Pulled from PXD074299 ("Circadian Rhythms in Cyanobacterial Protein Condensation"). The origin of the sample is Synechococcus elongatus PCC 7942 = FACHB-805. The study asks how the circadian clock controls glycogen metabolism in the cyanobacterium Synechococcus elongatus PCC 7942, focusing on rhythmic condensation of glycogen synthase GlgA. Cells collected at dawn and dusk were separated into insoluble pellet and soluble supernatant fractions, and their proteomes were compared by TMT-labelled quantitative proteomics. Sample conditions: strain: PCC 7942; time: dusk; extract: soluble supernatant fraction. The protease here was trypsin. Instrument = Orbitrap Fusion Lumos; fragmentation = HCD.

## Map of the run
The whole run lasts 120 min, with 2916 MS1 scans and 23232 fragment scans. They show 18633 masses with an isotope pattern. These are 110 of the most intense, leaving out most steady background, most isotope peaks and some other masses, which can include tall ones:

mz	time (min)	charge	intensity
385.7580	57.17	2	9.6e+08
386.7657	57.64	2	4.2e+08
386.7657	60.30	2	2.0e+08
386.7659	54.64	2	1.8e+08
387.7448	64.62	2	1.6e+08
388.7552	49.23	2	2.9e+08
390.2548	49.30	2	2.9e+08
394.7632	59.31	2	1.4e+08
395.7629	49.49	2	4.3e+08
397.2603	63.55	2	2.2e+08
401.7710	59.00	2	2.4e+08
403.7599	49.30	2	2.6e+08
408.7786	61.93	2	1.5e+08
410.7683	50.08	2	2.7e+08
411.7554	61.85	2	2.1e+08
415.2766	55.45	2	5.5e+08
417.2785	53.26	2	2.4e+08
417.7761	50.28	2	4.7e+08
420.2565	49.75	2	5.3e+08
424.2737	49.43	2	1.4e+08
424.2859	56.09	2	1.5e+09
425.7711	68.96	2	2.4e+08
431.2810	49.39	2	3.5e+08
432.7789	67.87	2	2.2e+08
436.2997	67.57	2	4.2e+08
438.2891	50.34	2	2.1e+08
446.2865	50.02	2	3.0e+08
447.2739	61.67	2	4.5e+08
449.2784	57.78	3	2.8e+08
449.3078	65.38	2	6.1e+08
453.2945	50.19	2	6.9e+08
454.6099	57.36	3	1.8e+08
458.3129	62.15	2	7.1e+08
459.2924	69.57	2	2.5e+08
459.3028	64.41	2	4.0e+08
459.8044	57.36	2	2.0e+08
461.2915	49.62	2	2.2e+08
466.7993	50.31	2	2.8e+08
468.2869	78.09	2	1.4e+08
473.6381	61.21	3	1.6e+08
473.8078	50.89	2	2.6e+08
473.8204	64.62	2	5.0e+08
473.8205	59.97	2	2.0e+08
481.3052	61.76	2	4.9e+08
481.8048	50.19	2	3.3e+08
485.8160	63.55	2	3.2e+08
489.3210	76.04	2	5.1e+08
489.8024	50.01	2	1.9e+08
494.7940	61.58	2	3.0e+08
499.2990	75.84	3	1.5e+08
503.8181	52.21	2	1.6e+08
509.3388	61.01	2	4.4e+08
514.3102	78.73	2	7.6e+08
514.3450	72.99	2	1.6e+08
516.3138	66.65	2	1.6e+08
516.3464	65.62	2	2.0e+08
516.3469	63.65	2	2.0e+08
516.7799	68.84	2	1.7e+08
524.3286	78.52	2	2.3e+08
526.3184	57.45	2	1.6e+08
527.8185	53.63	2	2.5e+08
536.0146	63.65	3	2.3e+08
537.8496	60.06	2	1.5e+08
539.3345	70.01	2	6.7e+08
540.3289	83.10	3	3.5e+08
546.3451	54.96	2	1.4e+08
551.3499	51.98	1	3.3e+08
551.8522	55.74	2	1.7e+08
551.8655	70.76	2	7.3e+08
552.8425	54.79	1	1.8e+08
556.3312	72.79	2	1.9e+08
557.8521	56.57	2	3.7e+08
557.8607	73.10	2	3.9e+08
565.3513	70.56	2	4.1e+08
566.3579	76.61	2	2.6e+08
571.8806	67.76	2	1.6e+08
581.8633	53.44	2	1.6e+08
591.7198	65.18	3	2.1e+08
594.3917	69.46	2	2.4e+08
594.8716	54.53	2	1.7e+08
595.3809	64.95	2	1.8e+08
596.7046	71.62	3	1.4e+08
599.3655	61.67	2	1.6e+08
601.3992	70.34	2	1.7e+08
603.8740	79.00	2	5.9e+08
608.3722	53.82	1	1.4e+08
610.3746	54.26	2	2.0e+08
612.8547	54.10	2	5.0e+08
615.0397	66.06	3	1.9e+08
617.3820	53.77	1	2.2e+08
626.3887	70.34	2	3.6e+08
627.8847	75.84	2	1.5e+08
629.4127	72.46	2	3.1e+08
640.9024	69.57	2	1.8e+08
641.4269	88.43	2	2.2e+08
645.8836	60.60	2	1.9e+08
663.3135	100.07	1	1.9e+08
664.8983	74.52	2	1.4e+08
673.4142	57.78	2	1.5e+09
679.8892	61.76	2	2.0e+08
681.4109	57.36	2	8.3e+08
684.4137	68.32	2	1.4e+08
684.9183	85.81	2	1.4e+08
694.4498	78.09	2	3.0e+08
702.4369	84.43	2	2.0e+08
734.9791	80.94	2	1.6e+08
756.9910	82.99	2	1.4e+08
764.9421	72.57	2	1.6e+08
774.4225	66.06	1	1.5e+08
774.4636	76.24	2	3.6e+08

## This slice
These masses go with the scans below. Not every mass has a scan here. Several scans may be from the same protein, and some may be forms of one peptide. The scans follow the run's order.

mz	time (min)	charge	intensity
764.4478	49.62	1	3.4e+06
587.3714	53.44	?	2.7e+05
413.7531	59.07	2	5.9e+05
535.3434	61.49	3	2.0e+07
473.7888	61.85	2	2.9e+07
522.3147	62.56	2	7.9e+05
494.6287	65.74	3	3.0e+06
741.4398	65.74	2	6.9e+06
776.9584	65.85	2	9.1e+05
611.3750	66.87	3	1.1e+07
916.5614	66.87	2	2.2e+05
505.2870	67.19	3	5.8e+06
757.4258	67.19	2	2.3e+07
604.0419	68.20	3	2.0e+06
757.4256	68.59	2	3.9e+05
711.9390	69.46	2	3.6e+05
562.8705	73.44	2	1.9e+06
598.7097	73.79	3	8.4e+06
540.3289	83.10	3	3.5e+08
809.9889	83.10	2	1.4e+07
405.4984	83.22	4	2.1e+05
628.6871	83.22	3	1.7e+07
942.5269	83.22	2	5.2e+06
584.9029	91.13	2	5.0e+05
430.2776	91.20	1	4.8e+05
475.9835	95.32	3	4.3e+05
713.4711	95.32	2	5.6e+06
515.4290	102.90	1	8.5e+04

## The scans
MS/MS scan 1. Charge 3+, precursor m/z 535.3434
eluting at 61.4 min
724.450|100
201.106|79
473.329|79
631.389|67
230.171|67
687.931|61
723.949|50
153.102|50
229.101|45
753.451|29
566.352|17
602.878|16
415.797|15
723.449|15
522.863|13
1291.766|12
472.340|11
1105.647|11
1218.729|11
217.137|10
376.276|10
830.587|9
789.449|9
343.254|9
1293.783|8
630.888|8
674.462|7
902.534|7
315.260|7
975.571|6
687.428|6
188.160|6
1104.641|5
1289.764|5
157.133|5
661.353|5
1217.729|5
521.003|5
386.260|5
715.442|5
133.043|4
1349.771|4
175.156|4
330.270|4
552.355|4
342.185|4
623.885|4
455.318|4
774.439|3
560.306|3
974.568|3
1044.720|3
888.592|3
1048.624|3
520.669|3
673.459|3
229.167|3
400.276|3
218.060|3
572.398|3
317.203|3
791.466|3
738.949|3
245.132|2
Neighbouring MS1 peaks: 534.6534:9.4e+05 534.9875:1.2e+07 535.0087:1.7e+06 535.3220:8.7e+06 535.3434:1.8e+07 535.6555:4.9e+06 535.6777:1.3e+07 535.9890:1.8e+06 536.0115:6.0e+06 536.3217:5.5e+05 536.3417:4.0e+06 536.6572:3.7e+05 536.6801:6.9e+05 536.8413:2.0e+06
Rank 1: [TMT6plex]-LGC[Carbamidomethyl]TIK[TMT6plex]PK[TMT6plex]
Probability correct: 99%
Peak identities:
133.043  Imm-C(cam)
230.171  tag ion
315.260  a1+
343.254  b1+
376.276  y1+
400.276  b2+
415.797  y3++
455.318  y2-H2O+
472.340  y4++
473.329  y2+
522.863  y5++
560.306  b3+
566.352  b6++
572.398  TIK[TMT6plex] internal
602.878  y6++
631.389  y7++
661.353  b4+
774.439  b5+
830.587  y3+
1044.720  y5+

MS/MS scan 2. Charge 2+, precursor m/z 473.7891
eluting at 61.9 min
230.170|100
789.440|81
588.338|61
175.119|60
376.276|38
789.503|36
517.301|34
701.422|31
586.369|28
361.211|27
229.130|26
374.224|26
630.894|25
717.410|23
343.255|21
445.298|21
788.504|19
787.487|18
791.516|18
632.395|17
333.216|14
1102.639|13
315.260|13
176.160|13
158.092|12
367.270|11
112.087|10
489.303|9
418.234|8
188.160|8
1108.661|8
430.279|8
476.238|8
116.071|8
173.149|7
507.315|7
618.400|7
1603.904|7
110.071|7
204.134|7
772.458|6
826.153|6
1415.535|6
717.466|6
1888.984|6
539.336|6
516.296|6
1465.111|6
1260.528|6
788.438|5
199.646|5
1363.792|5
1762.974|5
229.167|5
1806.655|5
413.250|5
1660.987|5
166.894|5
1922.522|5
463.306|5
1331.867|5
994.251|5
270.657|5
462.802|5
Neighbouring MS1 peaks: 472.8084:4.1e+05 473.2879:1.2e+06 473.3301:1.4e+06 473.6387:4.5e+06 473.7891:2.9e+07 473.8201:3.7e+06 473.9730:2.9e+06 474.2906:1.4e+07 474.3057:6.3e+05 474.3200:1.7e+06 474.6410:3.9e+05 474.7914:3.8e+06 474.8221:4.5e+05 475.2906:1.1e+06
Rank 1: [TMT6plex]-MGVALAR
Probability correct: 99%
Peak identities:
112.087  Imm-R-NH3
158.092  y1-NH3+
175.119  y1+
229.130  y2-NH3+
230.170  tag ion
333.216  a1+
361.211  b1+
413.250  y4-NH3+
418.234  b2+
430.279  y4+
489.303  a3+
517.301  b3+
586.369  y6+
588.338  b4+
701.422  b5+
772.458  b6+

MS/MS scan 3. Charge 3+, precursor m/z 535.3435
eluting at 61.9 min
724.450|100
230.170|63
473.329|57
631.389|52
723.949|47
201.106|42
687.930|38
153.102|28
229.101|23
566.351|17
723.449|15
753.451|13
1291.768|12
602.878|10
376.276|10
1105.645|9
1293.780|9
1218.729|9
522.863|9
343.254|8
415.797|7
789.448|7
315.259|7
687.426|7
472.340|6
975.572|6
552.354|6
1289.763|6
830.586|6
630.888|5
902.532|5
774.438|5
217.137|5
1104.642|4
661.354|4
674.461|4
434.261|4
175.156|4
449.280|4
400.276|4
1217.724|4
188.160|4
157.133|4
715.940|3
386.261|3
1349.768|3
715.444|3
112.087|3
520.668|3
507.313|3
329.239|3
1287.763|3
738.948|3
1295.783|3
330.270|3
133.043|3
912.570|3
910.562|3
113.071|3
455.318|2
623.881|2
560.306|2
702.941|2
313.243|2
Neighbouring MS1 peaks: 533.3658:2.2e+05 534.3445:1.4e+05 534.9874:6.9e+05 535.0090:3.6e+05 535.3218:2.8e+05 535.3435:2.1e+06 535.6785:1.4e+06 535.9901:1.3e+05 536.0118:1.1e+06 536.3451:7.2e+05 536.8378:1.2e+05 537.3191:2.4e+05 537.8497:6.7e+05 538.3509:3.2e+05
The same precursor as scan 1 and at about the same time. The peaks in common include scan 1's y1+, y2+, y3+, y3++, y4++, y5++, y6++ and y7++.
Rank 1: [TMT6plex]-LGC[Carbamidomethyl]TIK[TMT6plex]PK[TMT6plex]
Probability correct: 99%
Peak identities:
133.043  Imm-C(cam)
230.170  tag ion
315.259  a1+
343.254  b1+
376.276  y1+
400.276  b2+
415.797  y3++
455.318  y2-H2O+
472.340  y4++
473.329  y2+
522.863  y5++
560.306  b3+
566.351  b6++
602.878  y6++
631.389  y7++
661.354  b4+
774.438  b5+
830.586  y3+

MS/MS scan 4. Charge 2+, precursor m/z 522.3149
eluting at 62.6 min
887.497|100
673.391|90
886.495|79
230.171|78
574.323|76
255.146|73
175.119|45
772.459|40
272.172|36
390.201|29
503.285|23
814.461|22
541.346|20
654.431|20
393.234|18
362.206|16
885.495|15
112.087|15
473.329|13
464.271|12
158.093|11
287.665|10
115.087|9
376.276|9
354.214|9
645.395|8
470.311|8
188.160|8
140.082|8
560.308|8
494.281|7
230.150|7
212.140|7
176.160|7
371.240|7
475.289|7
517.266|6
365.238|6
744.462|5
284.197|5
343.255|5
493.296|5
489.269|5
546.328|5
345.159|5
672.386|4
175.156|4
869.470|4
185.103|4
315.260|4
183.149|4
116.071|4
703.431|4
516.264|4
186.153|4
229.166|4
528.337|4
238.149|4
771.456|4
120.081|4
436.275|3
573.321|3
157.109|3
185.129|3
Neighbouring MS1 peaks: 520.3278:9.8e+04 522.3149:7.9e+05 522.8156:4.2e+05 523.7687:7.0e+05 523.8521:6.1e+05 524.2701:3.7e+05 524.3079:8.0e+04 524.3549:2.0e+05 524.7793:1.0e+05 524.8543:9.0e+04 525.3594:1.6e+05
Rank 1: [TMT6plex]-C[Carbamidomethyl]LAVVPR
Probability correct: 99%
Peak identities:
112.087  Imm-R-NH3
157.109  y1-H2O+
158.093  y1-NH3+
175.119  y1+
185.129  LA internal
230.171  tag ion
255.146  y2-NH3+
272.172  y2+
284.197  LAV internal
354.214  y3-NH3+
362.206  a1+
371.240  y3+
390.201  b1+
470.311  y4+
475.289  a2+
503.285  b2+
541.346  y5+
546.328  a3+
574.323  b3+
645.395  a4+
654.431  y6+
673.391  b4+
744.462  a5+
772.459  b5+

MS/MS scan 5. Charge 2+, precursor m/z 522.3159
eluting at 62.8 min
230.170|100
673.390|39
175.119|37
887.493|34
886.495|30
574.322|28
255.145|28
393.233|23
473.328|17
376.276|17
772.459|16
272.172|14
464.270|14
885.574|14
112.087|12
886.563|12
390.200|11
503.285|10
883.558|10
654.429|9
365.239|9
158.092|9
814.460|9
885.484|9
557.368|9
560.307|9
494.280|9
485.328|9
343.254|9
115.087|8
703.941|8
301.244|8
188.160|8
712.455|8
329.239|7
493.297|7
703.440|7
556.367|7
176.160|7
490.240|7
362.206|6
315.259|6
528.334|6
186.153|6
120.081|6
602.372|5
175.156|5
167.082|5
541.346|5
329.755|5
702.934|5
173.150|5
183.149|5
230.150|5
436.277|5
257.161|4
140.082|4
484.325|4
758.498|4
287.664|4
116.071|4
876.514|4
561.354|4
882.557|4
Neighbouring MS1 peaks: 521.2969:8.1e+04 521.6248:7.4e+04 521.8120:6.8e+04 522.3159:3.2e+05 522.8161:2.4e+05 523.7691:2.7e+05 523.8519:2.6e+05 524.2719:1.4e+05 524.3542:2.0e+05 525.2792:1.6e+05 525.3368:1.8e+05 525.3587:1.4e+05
Same precursor as scan 4 and at about the same time. Shared peaks include that scan's b2+, b3+, b4+, b5+, y1+, y2+, y5+ and y6+.
Rank 1: [TMT6plex]-C[Carbamidomethyl]LAVVPR
Probability correct: 99%
Peak identities:
112.087  Imm-R-NH3
158.092  y1-NH3+
175.119  y1+
230.170  tag ion
255.145  y2-NH3+
272.172  y2+
362.206  a1+
390.200  b1+
503.285  b2+
541.346  y5+
574.322  b3+
654.429  y6+
673.390  b4+
772.459  b5+

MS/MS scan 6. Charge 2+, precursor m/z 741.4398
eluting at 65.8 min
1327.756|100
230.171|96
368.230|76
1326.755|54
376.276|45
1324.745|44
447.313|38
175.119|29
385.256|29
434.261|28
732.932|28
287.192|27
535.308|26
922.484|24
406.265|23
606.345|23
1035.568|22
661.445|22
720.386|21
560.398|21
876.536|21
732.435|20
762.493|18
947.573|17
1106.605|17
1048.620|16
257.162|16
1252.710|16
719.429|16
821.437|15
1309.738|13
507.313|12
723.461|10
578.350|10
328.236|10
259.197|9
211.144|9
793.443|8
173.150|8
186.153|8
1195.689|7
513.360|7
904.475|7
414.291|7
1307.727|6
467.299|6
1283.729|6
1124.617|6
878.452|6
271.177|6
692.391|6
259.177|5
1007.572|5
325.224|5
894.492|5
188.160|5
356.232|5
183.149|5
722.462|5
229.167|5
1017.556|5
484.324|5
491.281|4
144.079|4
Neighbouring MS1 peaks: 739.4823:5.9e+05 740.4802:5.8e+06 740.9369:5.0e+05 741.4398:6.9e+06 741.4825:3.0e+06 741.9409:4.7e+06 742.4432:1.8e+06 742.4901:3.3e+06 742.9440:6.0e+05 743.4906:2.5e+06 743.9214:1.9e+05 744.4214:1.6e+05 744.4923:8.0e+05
Rank 1: [TMT6plex]-GFTANTTLAK[TMT6plex]
Probability correct: 99%
Peak identities:
230.171  tag ion
259.197  a1+
287.192  b1+
376.276  y1+
406.265  a2+
434.261  b2+
447.313  y2+
507.313  a3+
535.308  b3+
560.398  y3+
578.350  a4+
606.345  b4+
661.445  y4+
692.391  a5+
720.386  b5+
732.435  prec-H2O++
732.932  prec-NH3++
762.493  y5+
793.443  a6+
821.437  b6+
876.536  y6+
894.492  a7+
904.475  b7-H2O+
922.484  b7+
947.573  y7+
1007.572  a8+
1017.556  b8-H2O+
1035.568  b8+
1048.620  y8+
1106.605  b9+
1195.689  y9+

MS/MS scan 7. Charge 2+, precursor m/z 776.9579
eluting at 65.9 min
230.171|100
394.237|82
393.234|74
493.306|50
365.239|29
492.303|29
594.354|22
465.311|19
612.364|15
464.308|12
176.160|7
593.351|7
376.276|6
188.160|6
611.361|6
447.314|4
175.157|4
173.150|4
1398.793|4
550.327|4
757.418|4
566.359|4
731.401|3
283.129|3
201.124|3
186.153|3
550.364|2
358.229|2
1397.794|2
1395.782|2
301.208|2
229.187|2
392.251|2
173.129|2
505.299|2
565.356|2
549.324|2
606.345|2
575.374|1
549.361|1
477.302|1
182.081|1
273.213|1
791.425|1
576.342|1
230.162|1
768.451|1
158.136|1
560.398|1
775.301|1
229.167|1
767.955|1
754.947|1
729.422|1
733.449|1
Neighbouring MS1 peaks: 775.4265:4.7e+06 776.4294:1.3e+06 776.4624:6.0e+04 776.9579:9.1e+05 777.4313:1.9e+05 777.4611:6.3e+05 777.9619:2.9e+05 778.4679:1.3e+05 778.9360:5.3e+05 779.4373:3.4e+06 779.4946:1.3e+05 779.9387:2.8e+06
Relative to scan 6, this peptide measures about 71.04 Da heavier. Shared peaks include that scan's y1+, y2+ and y3+. Moved by the same mass: scan 6's b1+ to 358.229 (b2+ here), b2+ to 505.299 (b3+ here), b3+ to 606.345 (b4+ here), b5+ to 791.425 (b6+ here).
Rank 1: [TMT6plex]-AGFTANTTLAK[TMT6plex]
Probability correct: 90%
Peak identities:
230.171  tag ion
273.213  a1+
301.208  b1+
358.229  b2+
376.276  y1+
447.314  y2+
477.302  a3+
505.299  b3+
560.398  y3+
606.345  b4+
767.955  prec-H2O++
768.451  prec-NH3++
791.425  b6+

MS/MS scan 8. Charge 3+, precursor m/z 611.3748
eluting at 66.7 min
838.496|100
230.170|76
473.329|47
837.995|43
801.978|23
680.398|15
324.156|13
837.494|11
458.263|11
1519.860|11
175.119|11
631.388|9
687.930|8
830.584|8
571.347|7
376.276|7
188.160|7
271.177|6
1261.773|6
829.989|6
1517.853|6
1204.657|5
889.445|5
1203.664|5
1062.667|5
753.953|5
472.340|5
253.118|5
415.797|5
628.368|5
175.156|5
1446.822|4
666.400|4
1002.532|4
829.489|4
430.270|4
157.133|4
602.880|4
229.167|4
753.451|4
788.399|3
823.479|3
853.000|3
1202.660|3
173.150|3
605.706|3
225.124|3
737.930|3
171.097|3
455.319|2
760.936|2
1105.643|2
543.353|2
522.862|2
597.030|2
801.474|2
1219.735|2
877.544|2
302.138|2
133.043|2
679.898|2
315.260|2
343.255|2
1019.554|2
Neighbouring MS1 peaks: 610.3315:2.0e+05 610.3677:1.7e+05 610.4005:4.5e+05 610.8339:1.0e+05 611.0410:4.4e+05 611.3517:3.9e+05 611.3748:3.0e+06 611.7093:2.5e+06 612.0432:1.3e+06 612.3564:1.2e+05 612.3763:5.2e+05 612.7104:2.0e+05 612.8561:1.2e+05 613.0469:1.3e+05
Relative to scan 3, this peptide measures about 228.09 Da heavier. The peaks in common include scan 3's y1+, y2+, y3+, y3++, y4++, y5++, y6++ and y7++. Moved by the same mass: that scan's b1+ to 571.347 (b3+ here), b2+ to 628.368 (b4+ here), b3+ to 788.399 (b5+ here), b4+ to 889.445 (b6+ here), b5+ to 1002.532 (b7+ here).
Rank 1: [TMT6plex]-PMLGC[Carbamidomethyl]TIK[TMT6plex]PK[TMT6plex]
Probability correct: 99%
Peak identities:
133.043  Imm-C(cam)
230.170  tag ion
376.276  y1+
415.797  y3++
430.270  a2+
455.319  y2-H2O+
458.263  b2+
472.340  y4++
473.329  y2+
522.862  y5++
543.353  a3+
571.347  b3+
602.880  y6++
628.368  b4+
631.388  y7++
680.398  b8++
687.930  y8++
753.451  y9++
753.953  y9++ M+1
788.399  b5+
830.584  y3+
889.445  b6+
1002.532  b7+
1261.773  y7+

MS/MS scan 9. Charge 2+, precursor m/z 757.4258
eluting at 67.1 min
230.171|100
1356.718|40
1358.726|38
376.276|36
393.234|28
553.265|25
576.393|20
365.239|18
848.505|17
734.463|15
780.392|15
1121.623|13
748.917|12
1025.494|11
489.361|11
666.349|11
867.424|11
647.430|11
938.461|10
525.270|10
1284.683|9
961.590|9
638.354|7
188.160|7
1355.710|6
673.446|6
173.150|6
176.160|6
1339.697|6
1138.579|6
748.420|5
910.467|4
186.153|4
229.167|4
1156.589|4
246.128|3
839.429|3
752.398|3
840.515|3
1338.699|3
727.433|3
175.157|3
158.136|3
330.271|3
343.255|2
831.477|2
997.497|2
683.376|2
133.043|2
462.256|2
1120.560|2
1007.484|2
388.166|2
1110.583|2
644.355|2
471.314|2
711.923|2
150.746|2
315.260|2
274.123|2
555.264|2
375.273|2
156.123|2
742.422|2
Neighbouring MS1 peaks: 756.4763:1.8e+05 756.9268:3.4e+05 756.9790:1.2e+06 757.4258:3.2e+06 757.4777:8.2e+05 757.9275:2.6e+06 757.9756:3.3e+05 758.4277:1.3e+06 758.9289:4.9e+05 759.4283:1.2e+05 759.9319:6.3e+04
Rank 1: [TMT6plex]-YC[Carbamidomethyl]LNSASLK[TMT6plex]
Probability correct: 99%
Peak identities:
133.043  Imm-C(cam)
230.171  tag ion
246.128  C[Carbamidomethyl]L-CO internal
274.123  C[Carbamidomethyl]L internal
365.239  a1+
376.276  y1+
388.166  C[Carbamidomethyl]LN internal
393.234  b1+
489.361  y2+
525.270  a2+
553.265  b2+
576.393  y3+
638.354  a3+
647.430  y4+
666.349  b3+
734.463  y5+
748.420  prec-H2O++
748.917  prec-NH3++
752.398  a4+
780.392  b4+
831.477  y6-NH3+
839.429  a5+
848.505  y6+
867.424  b5+
910.467  a6+
938.461  b6+
961.590  y7+
997.497  a7+
1007.484  b7-H2O+
1025.494  b7+
1110.583  a8+
1120.560  b8-H2O+
1121.623  y8+
1138.579  b8+

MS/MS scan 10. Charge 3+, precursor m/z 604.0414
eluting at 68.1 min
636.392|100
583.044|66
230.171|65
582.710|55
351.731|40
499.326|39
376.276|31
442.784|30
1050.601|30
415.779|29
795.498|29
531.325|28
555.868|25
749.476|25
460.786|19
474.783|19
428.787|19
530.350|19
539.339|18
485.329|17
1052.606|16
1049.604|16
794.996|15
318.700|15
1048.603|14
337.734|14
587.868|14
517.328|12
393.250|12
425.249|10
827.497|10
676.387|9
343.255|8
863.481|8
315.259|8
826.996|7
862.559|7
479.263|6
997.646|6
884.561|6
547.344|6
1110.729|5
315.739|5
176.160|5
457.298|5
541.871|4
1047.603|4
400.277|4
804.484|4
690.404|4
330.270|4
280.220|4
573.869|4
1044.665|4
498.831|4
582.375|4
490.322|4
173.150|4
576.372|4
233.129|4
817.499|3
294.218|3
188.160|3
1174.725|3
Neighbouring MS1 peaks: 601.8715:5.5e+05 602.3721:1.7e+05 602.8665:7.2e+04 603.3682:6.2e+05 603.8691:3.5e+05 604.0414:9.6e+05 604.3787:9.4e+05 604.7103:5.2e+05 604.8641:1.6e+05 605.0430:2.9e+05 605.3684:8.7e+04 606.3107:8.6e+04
Rank 1: [TMT6plex]-K[TMT6plex]DM[Oxidation]VILPYK[TMT6plex]
Probability correct: 99%
Peak identities:
230.171  tag ion
294.218  b1++
318.700  y3++
351.731  b2++
376.276  y1+
425.249  b3++
474.783  b4++
531.325  b5++
539.339  y2+
582.710  prec-CH4SO+++
583.044  prec-CH4SO+++ M+1
587.868  b6++
636.392  y3+
749.476  y4+
862.559  y5+
884.561  b4-CH4SO+
997.646  b5-CH4SO+
1044.665  y7-CH4SO+
1110.729  b6-CH4SO+
1174.725  b6+

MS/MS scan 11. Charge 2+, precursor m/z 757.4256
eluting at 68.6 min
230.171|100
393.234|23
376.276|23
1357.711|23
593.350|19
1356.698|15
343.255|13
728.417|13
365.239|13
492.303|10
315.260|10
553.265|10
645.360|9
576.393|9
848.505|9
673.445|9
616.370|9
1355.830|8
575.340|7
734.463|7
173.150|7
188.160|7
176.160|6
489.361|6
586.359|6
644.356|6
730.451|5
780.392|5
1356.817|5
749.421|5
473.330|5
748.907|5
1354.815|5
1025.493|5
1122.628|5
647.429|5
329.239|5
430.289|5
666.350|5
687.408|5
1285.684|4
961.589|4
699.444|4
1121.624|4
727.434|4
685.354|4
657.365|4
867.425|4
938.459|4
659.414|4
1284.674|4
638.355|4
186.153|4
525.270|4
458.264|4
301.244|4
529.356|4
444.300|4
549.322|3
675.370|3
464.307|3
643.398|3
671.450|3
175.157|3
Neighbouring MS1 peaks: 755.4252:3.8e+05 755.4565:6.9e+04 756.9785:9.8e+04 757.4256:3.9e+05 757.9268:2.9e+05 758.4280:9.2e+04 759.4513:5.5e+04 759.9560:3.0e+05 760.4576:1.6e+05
Same precursor as scan 9. Recurring here: scan 9's y1+, y2+, y3+, y4+, y5+, y6+, y7+ and y8+.
Rank 1: [TMT6plex]-YC[Carbamidomethyl]LNSASLK[TMT6plex]
Probability correct: 99%
Peak identities:
230.171  tag ion
365.239  a1+
376.276  y1+
393.234  b1+
489.361  y2+
525.270  a2+
553.265  b2+
576.393  y3+
638.355  a3+
647.429  y4+
666.350  b3+
734.463  y5+
748.907  prec-NH3++
749.421  prec-NH3++ M+1
780.392  b4+
848.505  y6+
867.425  b5+
938.459  b6+
961.589  y7+
1025.493  b7+
1121.624  y8+
1122.628  y8+ M+1

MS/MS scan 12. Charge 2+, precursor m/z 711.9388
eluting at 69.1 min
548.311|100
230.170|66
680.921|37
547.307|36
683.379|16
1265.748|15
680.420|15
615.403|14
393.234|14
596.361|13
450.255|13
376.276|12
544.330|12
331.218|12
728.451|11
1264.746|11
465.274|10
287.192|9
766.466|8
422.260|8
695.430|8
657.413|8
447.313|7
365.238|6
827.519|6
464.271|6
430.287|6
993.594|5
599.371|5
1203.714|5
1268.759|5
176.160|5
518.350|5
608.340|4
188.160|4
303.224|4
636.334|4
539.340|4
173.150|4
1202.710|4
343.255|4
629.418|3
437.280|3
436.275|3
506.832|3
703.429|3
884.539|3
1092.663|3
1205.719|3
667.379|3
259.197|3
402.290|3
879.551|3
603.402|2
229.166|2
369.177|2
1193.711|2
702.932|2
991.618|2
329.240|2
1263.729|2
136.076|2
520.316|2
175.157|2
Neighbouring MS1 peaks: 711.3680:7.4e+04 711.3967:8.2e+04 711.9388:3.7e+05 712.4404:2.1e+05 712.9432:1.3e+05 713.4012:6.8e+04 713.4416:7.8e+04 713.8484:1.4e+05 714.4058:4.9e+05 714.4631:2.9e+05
Rank 1: [TMT6plex]-TVNLAVGYK[TMT6plex]
Probability correct: 99%
Peak identities:
136.076  Imm-Y
230.170  tag ion
303.224  a1+
331.218  b1+
376.276  y1+
402.290  a2+
430.287  b2+
539.340  y2+
544.330  b3+
596.361  y3+
629.418  a4+
657.413  b4+
695.430  y4+
702.932  prec-H2O++
703.429  prec-NH3++
728.451  b5+
766.466  y5+
827.519  b6+
879.551  y6+
884.539  b7+
993.594  y7+
1092.663  y8+

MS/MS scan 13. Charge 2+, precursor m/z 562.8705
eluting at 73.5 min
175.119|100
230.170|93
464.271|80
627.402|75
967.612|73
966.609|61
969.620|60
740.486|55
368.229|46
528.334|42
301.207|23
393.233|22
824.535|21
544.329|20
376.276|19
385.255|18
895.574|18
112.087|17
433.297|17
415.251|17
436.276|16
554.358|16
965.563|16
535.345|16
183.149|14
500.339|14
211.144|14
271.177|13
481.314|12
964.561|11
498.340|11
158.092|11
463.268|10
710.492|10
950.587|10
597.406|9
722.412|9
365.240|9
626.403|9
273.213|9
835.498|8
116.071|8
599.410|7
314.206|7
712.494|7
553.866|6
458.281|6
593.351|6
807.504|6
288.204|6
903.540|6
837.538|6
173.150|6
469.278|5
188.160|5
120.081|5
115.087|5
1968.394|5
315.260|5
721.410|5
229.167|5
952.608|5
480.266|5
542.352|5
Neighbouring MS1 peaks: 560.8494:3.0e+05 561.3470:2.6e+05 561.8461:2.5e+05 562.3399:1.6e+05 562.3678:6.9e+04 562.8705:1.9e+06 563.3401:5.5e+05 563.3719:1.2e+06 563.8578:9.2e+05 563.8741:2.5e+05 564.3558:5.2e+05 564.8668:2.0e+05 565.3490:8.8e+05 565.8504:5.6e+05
Rank 1: [TMT6plex]-ANLVLPIR
Probability correct: 99%
Peak identities:
112.087  Imm-R-NH3
158.092  y1-NH3+
175.119  y1+
183.149  LP-CO internal
211.144  LP internal
230.170  tag ion
271.177  y2-NH3+
273.213  a1+
288.204  y2+
301.207  b1+
368.229  y3-NH3+
385.255  y3+
415.251  b2+
481.314  y4-NH3+
498.340  y4+
500.339  a3+
528.334  b3+
553.866  prec-H2O++
554.358  prec-NH3++
597.406  y5+
599.410  a4+
627.402  b4+
710.492  y6+
712.494  a5+
740.486  b5+
807.504  y7-NH3+
824.535  y7+
837.538  b6+

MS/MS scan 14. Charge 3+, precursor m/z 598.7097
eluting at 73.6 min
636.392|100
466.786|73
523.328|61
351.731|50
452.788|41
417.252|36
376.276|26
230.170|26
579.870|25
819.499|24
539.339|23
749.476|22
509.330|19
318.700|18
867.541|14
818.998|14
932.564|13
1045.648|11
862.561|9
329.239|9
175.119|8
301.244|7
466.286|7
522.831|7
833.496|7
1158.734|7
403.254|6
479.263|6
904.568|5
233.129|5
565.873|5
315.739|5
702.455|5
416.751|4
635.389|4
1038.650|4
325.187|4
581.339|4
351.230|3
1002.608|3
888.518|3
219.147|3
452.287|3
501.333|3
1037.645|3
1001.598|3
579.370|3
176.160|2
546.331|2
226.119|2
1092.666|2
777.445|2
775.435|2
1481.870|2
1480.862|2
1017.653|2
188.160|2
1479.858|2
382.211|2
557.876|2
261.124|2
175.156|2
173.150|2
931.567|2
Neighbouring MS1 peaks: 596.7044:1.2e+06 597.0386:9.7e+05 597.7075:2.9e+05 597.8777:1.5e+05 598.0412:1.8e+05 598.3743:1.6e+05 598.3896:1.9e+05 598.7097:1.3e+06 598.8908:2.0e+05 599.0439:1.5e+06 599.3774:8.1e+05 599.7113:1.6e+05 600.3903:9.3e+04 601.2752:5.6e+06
Compared with scan 10, the neutral mass is about 16.00 Da lighter. Shared peaks include that scan's b2++, y1+, y2+, y3+, y3++, y4+ and y5+. Shifted by that mass, divided by the ion's charge: scan 10's b3++ to 417.252, b4++ to 466.786, b5++ to 523.328, b6+ to 1158.734, b6++ to 579.870.
Rank 1: [TMT6plex]-K[TMT6plex]DMVILPYK[TMT6plex]
Probability correct: 99%
Peak identities:
230.170  tag ion
233.129  PY-CO internal
261.124  PY internal
318.700  y3++
351.731  b2++
376.276  y1+
417.252  b3++
466.786  b4++
523.328  b5++
539.339  y2+
579.870  b6++
636.392  y3+
702.455  b2+
749.476  y4+
833.496  b3+
862.561  y5+
904.568  a4+
932.564  b4+
1017.653  a5+
1045.648  b5+
1092.666  y7+
1158.734  b6+

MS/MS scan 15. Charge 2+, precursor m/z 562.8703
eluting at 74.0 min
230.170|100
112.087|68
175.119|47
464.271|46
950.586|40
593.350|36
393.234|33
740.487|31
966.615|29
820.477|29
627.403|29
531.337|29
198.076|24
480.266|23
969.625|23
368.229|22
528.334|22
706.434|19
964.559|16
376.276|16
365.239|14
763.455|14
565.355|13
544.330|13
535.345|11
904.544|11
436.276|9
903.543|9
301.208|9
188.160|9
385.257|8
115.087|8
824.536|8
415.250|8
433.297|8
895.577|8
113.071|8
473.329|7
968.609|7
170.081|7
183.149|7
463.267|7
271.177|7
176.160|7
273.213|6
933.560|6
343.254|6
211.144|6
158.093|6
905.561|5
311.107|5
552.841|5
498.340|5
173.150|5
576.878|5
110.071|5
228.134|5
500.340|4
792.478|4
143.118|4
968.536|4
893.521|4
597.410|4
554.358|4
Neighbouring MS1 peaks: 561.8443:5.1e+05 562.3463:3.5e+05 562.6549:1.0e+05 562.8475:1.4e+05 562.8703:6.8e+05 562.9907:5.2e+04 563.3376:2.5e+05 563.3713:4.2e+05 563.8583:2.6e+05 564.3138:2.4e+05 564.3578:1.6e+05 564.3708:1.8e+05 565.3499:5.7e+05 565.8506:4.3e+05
Same precursor as scan 13. Recurring here: that scan's b3+, b4+, b5+, y1+, y3+, y4+, y5+ and y7+.
Rank 1: [TMT6plex]-ANLVLPIR
Probability correct: 99%
Peak identities:
112.087  Imm-R-NH3
158.093  y1-NH3+
175.119  y1+
230.170  tag ion
271.177  y2-NH3+
273.213  a1+
301.208  b1+
368.229  y3-NH3+
385.257  y3+
415.250  b2+
498.340  y4+
500.340  a3+
528.334  b3+
554.358  prec-NH3++
597.410  y5+
627.403  b4+
740.487  b5+
824.536  y7+

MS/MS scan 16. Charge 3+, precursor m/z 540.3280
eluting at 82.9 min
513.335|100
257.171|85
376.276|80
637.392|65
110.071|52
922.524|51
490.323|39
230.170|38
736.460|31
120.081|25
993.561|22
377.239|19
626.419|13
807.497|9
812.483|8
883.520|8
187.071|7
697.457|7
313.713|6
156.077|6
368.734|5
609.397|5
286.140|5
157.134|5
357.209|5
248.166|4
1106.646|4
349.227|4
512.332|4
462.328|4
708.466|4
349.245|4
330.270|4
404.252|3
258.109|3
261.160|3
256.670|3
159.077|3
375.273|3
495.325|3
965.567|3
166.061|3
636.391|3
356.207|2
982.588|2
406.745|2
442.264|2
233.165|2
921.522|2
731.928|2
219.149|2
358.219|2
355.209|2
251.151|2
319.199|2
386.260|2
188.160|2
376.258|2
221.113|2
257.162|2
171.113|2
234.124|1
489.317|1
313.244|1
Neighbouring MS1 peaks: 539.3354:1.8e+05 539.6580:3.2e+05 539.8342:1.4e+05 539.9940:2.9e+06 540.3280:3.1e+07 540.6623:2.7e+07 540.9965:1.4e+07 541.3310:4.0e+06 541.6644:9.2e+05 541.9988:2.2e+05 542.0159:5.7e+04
Rank 1: [TMT6plex]-FLFVADAIHK[TMT6plex]
Probability correct: 99%
Peak identities:
110.071  Imm-H
120.081  Imm-F
159.077  AD-CO internal
171.113  VA internal
187.071  AD internal
230.170  tag ion
233.165  LF-CO internal
251.151  IH internal
257.171  y2++
258.109  ADA internal
261.160  LF internal
286.140  VAD internal
313.713  y3++
349.245  a1+
376.276  y1+
377.239  b1+
406.745  y5++
442.264  y6++
462.328  a2+
490.323  b2+
495.325  y2-H2O+
513.335  y2+
609.397  a3+
626.419  y3+
637.392  b3+
697.457  y4+
708.466  a4+
736.460  b4+
807.497  b5+
812.483  y5+
883.520  y6+
922.524  b6+
965.567  y7-NH3+
982.588  y7+
993.561  b7+
1106.646  b8+

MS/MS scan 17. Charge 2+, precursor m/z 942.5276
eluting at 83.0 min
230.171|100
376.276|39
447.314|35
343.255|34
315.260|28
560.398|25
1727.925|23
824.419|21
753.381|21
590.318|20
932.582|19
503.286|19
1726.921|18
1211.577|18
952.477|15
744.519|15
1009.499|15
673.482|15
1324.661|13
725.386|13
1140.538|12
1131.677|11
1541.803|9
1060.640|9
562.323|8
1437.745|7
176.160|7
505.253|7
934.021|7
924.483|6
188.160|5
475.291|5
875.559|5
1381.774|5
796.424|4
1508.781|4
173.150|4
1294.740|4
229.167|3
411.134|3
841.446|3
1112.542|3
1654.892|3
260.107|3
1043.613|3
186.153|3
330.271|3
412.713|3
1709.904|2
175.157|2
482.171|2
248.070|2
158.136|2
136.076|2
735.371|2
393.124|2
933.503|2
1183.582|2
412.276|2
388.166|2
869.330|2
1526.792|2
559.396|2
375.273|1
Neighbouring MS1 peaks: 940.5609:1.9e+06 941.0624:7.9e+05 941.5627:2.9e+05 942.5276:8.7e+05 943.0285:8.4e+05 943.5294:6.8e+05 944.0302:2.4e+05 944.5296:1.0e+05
Rank 1: [TMT6plex]-IC[Carbamidomethyl]SYAQGMALLAK[TMT6plex]
Probability correct: 99%
Peak identities:
136.076  Imm-Y
230.171  tag ion
248.070  C[Carbamidomethyl]S internal
260.107  GMA internal
315.260  a1+
343.255  b1+
376.276  y1+
388.166  AQGM internal
393.124  C[Carbamidomethyl]SY-H2O internal
411.134  C[Carbamidomethyl]SY internal
447.314  y2+
475.291  a2+
482.171  C[Carbamidomethyl]SYA internal
503.286  b2+
560.398  y3+
562.323  a3+
590.318  b3+
673.482  y4+
725.386  a4+
735.371  b4-H2O+
744.519  y5+
753.381  b4+
796.424  a5+
824.419  b5+
875.559  y6+
924.483  a6+
932.582  y7+
934.021  prec-NH3++
952.477  b6+
1009.499  b7+
1043.613  y8-NH3+
1060.640  y8+
1112.542  a8+
1131.677  y9+
1140.538  b8+
1183.582  a9+
1211.577  b9+
1294.740  y10+
1324.661  b10+
1381.774  y11+
1437.745  b11+
1508.781  b12+
1541.803  y12+

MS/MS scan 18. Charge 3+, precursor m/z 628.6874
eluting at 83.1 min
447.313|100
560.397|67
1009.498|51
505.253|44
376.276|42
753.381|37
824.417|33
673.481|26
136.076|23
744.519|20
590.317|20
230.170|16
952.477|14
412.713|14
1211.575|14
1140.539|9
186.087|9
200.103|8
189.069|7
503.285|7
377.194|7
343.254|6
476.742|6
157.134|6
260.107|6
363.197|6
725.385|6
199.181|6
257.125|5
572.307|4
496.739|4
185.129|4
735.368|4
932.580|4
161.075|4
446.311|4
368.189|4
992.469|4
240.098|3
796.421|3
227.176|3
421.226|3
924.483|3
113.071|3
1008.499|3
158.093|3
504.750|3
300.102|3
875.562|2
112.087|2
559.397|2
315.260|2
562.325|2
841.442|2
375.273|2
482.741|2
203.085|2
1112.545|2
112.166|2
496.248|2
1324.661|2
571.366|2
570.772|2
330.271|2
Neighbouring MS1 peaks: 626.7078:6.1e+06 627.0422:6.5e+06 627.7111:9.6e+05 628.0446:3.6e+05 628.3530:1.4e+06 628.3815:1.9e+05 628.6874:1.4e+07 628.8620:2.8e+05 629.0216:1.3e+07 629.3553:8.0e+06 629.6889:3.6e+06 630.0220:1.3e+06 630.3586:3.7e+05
The same neutral mass as scan 17, at another charge and at about the same time. Shared peaks include scan 17's b10+, y1+, y2+, y3+, y4+, y5+, y6+ and y7+.
Rank 1: [TMT6plex]-IC[Carbamidomethyl]SYAQGMALLAK[TMT6plex]
Probability correct: 99%
Peak identities:
136.076  Imm-Y
157.134  AL-CO internal
158.093  QG-CO internal
161.075  GM-CO internal
185.129  AL internal
186.087  QG internal
189.069  GM internal
199.181  LL-CO internal
200.103  AQ internal
203.085  MA internal
227.176  LL internal
230.170  tag ion
257.125  AQG internal
260.107  GMA internal
315.260  a1+
343.254  b1+
376.276  y1+
447.313  y2+
503.285  b2+
560.397  y3+
562.325  a3+
572.307  b3-H2O+
590.317  b3+
673.481  y4+
725.385  a4+
735.368  b4-H2O+
744.519  y5+
753.381  b4+
796.421  a5+
824.417  b5+
875.562  y6+
924.483  a6+
932.580  y7+
952.477  b6+
992.469  b7-NH3+
1009.498  b7+
1112.545  a8+
1140.539  b8+
1211.575  b9+
1324.661  b10+

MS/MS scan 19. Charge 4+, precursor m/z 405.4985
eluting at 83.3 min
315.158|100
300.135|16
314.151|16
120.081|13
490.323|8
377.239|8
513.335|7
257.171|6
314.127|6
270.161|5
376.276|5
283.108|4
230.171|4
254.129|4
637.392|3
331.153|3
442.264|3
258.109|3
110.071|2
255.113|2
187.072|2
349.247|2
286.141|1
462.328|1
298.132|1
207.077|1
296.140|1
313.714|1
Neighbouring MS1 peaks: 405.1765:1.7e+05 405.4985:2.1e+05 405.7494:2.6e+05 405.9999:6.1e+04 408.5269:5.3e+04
Same neutral mass as scan 16, in a different charge state and at about the same time. Shared peaks include scan 16's b1+, b2+, b3+, y1+, y2+, y2++, y3++ and y6++.
Rank 1: [TMT6plex]-FLFVADAIHK[TMT6plex]
Probability correct: 99%
Peak identities:
110.071  Imm-H
120.081  Imm-F
230.171  tag ion
257.171  y2++
258.109  ADA internal
286.141  VAD internal
313.714  y3++
349.247  a1+
376.276  y1+
377.239  b1+
442.264  y6++
462.328  a2+
490.323  b2+
513.335  y2+
637.392  b3+

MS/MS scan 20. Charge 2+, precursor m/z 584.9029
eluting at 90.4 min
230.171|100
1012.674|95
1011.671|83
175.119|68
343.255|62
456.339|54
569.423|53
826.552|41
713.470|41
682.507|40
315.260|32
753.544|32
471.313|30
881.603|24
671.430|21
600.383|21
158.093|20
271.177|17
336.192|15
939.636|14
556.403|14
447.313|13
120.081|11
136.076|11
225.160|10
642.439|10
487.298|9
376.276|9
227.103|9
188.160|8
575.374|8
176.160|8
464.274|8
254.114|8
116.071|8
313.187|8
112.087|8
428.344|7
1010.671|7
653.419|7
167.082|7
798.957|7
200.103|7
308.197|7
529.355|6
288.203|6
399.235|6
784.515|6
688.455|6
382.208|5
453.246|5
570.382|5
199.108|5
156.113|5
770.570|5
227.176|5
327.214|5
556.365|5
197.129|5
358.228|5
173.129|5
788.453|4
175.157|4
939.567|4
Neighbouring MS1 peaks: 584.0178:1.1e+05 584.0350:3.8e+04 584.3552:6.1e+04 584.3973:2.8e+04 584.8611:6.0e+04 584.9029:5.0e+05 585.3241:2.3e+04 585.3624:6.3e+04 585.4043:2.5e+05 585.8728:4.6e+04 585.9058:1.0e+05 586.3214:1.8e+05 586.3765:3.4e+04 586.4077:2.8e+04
Rank 1: [TMT6plex]-LLILAQLR
Probability correct: 99%
Peak identities:
112.087  Imm-R-NH3
158.093  y1-NH3+
175.119  y1+
200.103  AQ internal
227.176  LI internal
230.171  tag ion
271.177  y2-NH3+
288.203  y2+
313.187  LAQ internal
315.260  a1+
343.255  b1+
399.235  y3-NH3+
428.344  a2+
456.339  b2+
487.298  y4+
569.423  b3+
600.383  y5+
682.507  b4+
713.470  y6+
753.544  b5+
826.552  y7+
881.603  b6+

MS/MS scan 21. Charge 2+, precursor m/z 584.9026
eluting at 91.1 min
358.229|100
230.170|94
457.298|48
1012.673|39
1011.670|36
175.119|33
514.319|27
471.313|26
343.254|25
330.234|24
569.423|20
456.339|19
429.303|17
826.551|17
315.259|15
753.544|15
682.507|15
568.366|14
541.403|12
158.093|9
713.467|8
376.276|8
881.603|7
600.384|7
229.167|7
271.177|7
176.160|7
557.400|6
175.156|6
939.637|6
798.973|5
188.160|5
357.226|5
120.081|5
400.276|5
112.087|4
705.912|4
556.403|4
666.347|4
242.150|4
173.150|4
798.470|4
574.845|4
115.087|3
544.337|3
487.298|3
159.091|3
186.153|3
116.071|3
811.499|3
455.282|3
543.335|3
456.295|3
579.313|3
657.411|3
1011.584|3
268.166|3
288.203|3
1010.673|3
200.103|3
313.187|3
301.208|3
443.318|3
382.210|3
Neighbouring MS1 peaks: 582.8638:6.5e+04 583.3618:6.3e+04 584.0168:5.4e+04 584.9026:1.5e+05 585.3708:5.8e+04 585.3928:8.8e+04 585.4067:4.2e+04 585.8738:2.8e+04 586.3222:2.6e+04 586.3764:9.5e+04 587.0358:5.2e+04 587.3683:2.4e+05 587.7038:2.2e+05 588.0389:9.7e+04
The same precursor as scan 20. Shared peaks include that scan's b5+, b6+, y1+, y2+, y4+, y5+, y6+ and y7+.
Rank 1: [TMT6plex]-LLILAQLR
Probability correct: 99%
Peak identities:
112.087  Imm-R-NH3
158.093  y1-NH3+
175.119  y1+
230.170  tag ion
271.177  y2-NH3+
288.203  y2+
313.187  LAQ internal
315.259  a1+
343.254  b1+
456.339  b2+
487.298  y4+
569.423  b3+
600.384  y5+
682.507  b4+
713.467  y6+
753.544  b5+
826.551  y7+
881.603  b6+

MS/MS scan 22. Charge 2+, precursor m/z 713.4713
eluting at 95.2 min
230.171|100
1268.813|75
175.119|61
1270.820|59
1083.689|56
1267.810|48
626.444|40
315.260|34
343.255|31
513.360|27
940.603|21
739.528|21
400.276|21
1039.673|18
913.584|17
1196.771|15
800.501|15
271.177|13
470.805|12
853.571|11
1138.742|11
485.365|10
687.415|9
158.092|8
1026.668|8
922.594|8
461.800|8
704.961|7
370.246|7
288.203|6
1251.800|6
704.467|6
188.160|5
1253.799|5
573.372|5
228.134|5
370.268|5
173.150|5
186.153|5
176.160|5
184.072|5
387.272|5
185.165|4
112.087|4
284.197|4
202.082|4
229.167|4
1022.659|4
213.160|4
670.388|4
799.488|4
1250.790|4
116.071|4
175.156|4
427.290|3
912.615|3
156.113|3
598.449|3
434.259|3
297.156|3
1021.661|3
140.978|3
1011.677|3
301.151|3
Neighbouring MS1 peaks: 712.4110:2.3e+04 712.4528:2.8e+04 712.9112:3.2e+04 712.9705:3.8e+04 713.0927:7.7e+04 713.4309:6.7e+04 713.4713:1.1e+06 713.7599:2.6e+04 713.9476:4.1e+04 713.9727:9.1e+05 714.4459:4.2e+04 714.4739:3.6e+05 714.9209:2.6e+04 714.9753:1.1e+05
Rank 1: [TMT6plex]-IGLLLNSVVLR
Probability correct: 99%
Peak identities:
112.087  Imm-R-NH3
158.092  y1-NH3+
175.119  y1+
184.072  NS-H2O internal
185.165  VL-CO internal
202.082  NS internal
213.160  VL internal
228.134  LN internal
230.171  tag ion
271.177  y2-NH3+
284.197  GLL internal
288.203  y2+
301.151  NSV internal
315.260  a1+
343.255  b1+
370.246  y3-NH3+
387.272  y3+
400.276  b2+
485.365  a3+
513.360  b3+
573.372  y5+
598.449  a4+
626.444  b4+
670.388  y6-NH3+
687.415  y6+
704.467  prec-H2O++
704.961  prec-NH3++
739.528  b5+
800.501  y7+
853.571  b6+
912.615  a7+
913.584  y8+
922.594  b7-H2O+
940.603  b7+
1011.677  a8+
1021.661  b8-H2O+
1026.668  y9+
1039.673  b8+
1083.689  y10+
1138.742  b9+

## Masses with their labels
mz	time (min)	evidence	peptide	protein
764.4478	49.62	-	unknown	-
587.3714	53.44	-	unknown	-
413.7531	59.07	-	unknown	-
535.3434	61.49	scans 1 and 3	[TMT6plex]-LGC[Carbamidomethyl]TIK[TMT6plex]PK[TMT6plex]	cbbL
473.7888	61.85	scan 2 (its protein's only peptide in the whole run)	[TMT6plex]-MGVALAR	purT (rests on one peptide)
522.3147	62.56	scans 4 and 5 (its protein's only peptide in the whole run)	[TMT6plex]-C[Carbamidomethyl]LAVVPR	ubiX (rests on one peptide)
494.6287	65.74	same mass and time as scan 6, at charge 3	[TMT6plex]-GFTANTTLAK[TMT6plex]	cbbL
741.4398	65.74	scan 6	[TMT6plex]-GFTANTTLAK[TMT6plex]	cbbL
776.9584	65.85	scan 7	[TMT6plex]-AGFTANTTLAK[TMT6plex]	cbbL
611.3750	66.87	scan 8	[TMT6plex]-PMLGC[Carbamidomethyl]TIK[TMT6plex]PK[TMT6plex]	cbbL
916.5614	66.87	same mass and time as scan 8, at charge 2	[TMT6plex]-PMLGC[Carbamidomethyl]TIK[TMT6plex]PK[TMT6plex]	cbbL
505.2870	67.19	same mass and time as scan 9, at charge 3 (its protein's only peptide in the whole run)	[TMT6plex]-YC[Carbamidomethyl]LNSASLK[TMT6plex]	msrB (rests on one peptide)
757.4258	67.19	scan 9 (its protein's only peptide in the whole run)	[TMT6plex]-YC[Carbamidomethyl]LNSASLK[TMT6plex]	msrB (rests on one peptide)
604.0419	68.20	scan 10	[TMT6plex]-K[TMT6plex]DM[Oxidation]VILPYK[TMT6plex]	pgi
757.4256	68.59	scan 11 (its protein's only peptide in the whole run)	[TMT6plex]-YC[Carbamidomethyl]LNSASLK[TMT6plex]	msrB (rests on one peptide)
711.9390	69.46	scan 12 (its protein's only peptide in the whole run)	[TMT6plex]-TVNLAVGYK[TMT6plex]	Integral membrane protein-like (Q8KPT7) (rests on one peptide)
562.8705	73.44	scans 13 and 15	[TMT6plex]-ANLVLPIR	Diguanylate cyclase with GAF sensor (Q31K55)
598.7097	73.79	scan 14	[TMT6plex]-K[TMT6plex]DMVILPYK[TMT6plex]	pgi
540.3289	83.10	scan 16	[TMT6plex]-FLFVADAIHK[TMT6plex]	cbbL
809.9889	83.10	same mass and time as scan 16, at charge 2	[TMT6plex]-FLFVADAIHK[TMT6plex]	cbbL
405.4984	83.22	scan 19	[TMT6plex]-FLFVADAIHK[TMT6plex]	cbbL
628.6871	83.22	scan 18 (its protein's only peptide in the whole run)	[TMT6plex]-IC[Carbamidomethyl]SYAQGMALLAK[TMT6plex]	gnd (rests on one peptide)
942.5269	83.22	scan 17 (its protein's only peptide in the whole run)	[TMT6plex]-IC[Carbamidomethyl]SYAQGMALLAK[TMT6plex]	gnd (rests on one peptide)
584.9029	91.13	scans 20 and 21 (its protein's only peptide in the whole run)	[TMT6plex]-LLILAQLR	Precorrin decarbocylase (Q31QD1) (rests on one peptide)
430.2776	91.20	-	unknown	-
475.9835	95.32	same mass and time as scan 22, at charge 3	[TMT6plex]-IGLLLNSVVLR	Diguanylate cyclase with GAF sensor (Q31K55)
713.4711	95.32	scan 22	[TMT6plex]-IGLLLNSVVLR	Diguanylate cyclase with GAF sensor (Q31K55)
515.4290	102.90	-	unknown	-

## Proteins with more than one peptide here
- Scans 1, 3, 6, 7, 8, 16 and 19: 5 peptides of Ribulose bisphosphate carboxylase large chain (cbbL, Q31NB3). These scans cover residues 165-174, 215-224 and 269-279 of its 472 residues.
- Scans 13, 15 and 22: 2 peptides of Diguanylate cyclase with GAF sensor (Synpcc7942_2534, Q31K55). These scans cover residues 186-193 and 313-323 of its 421 residues.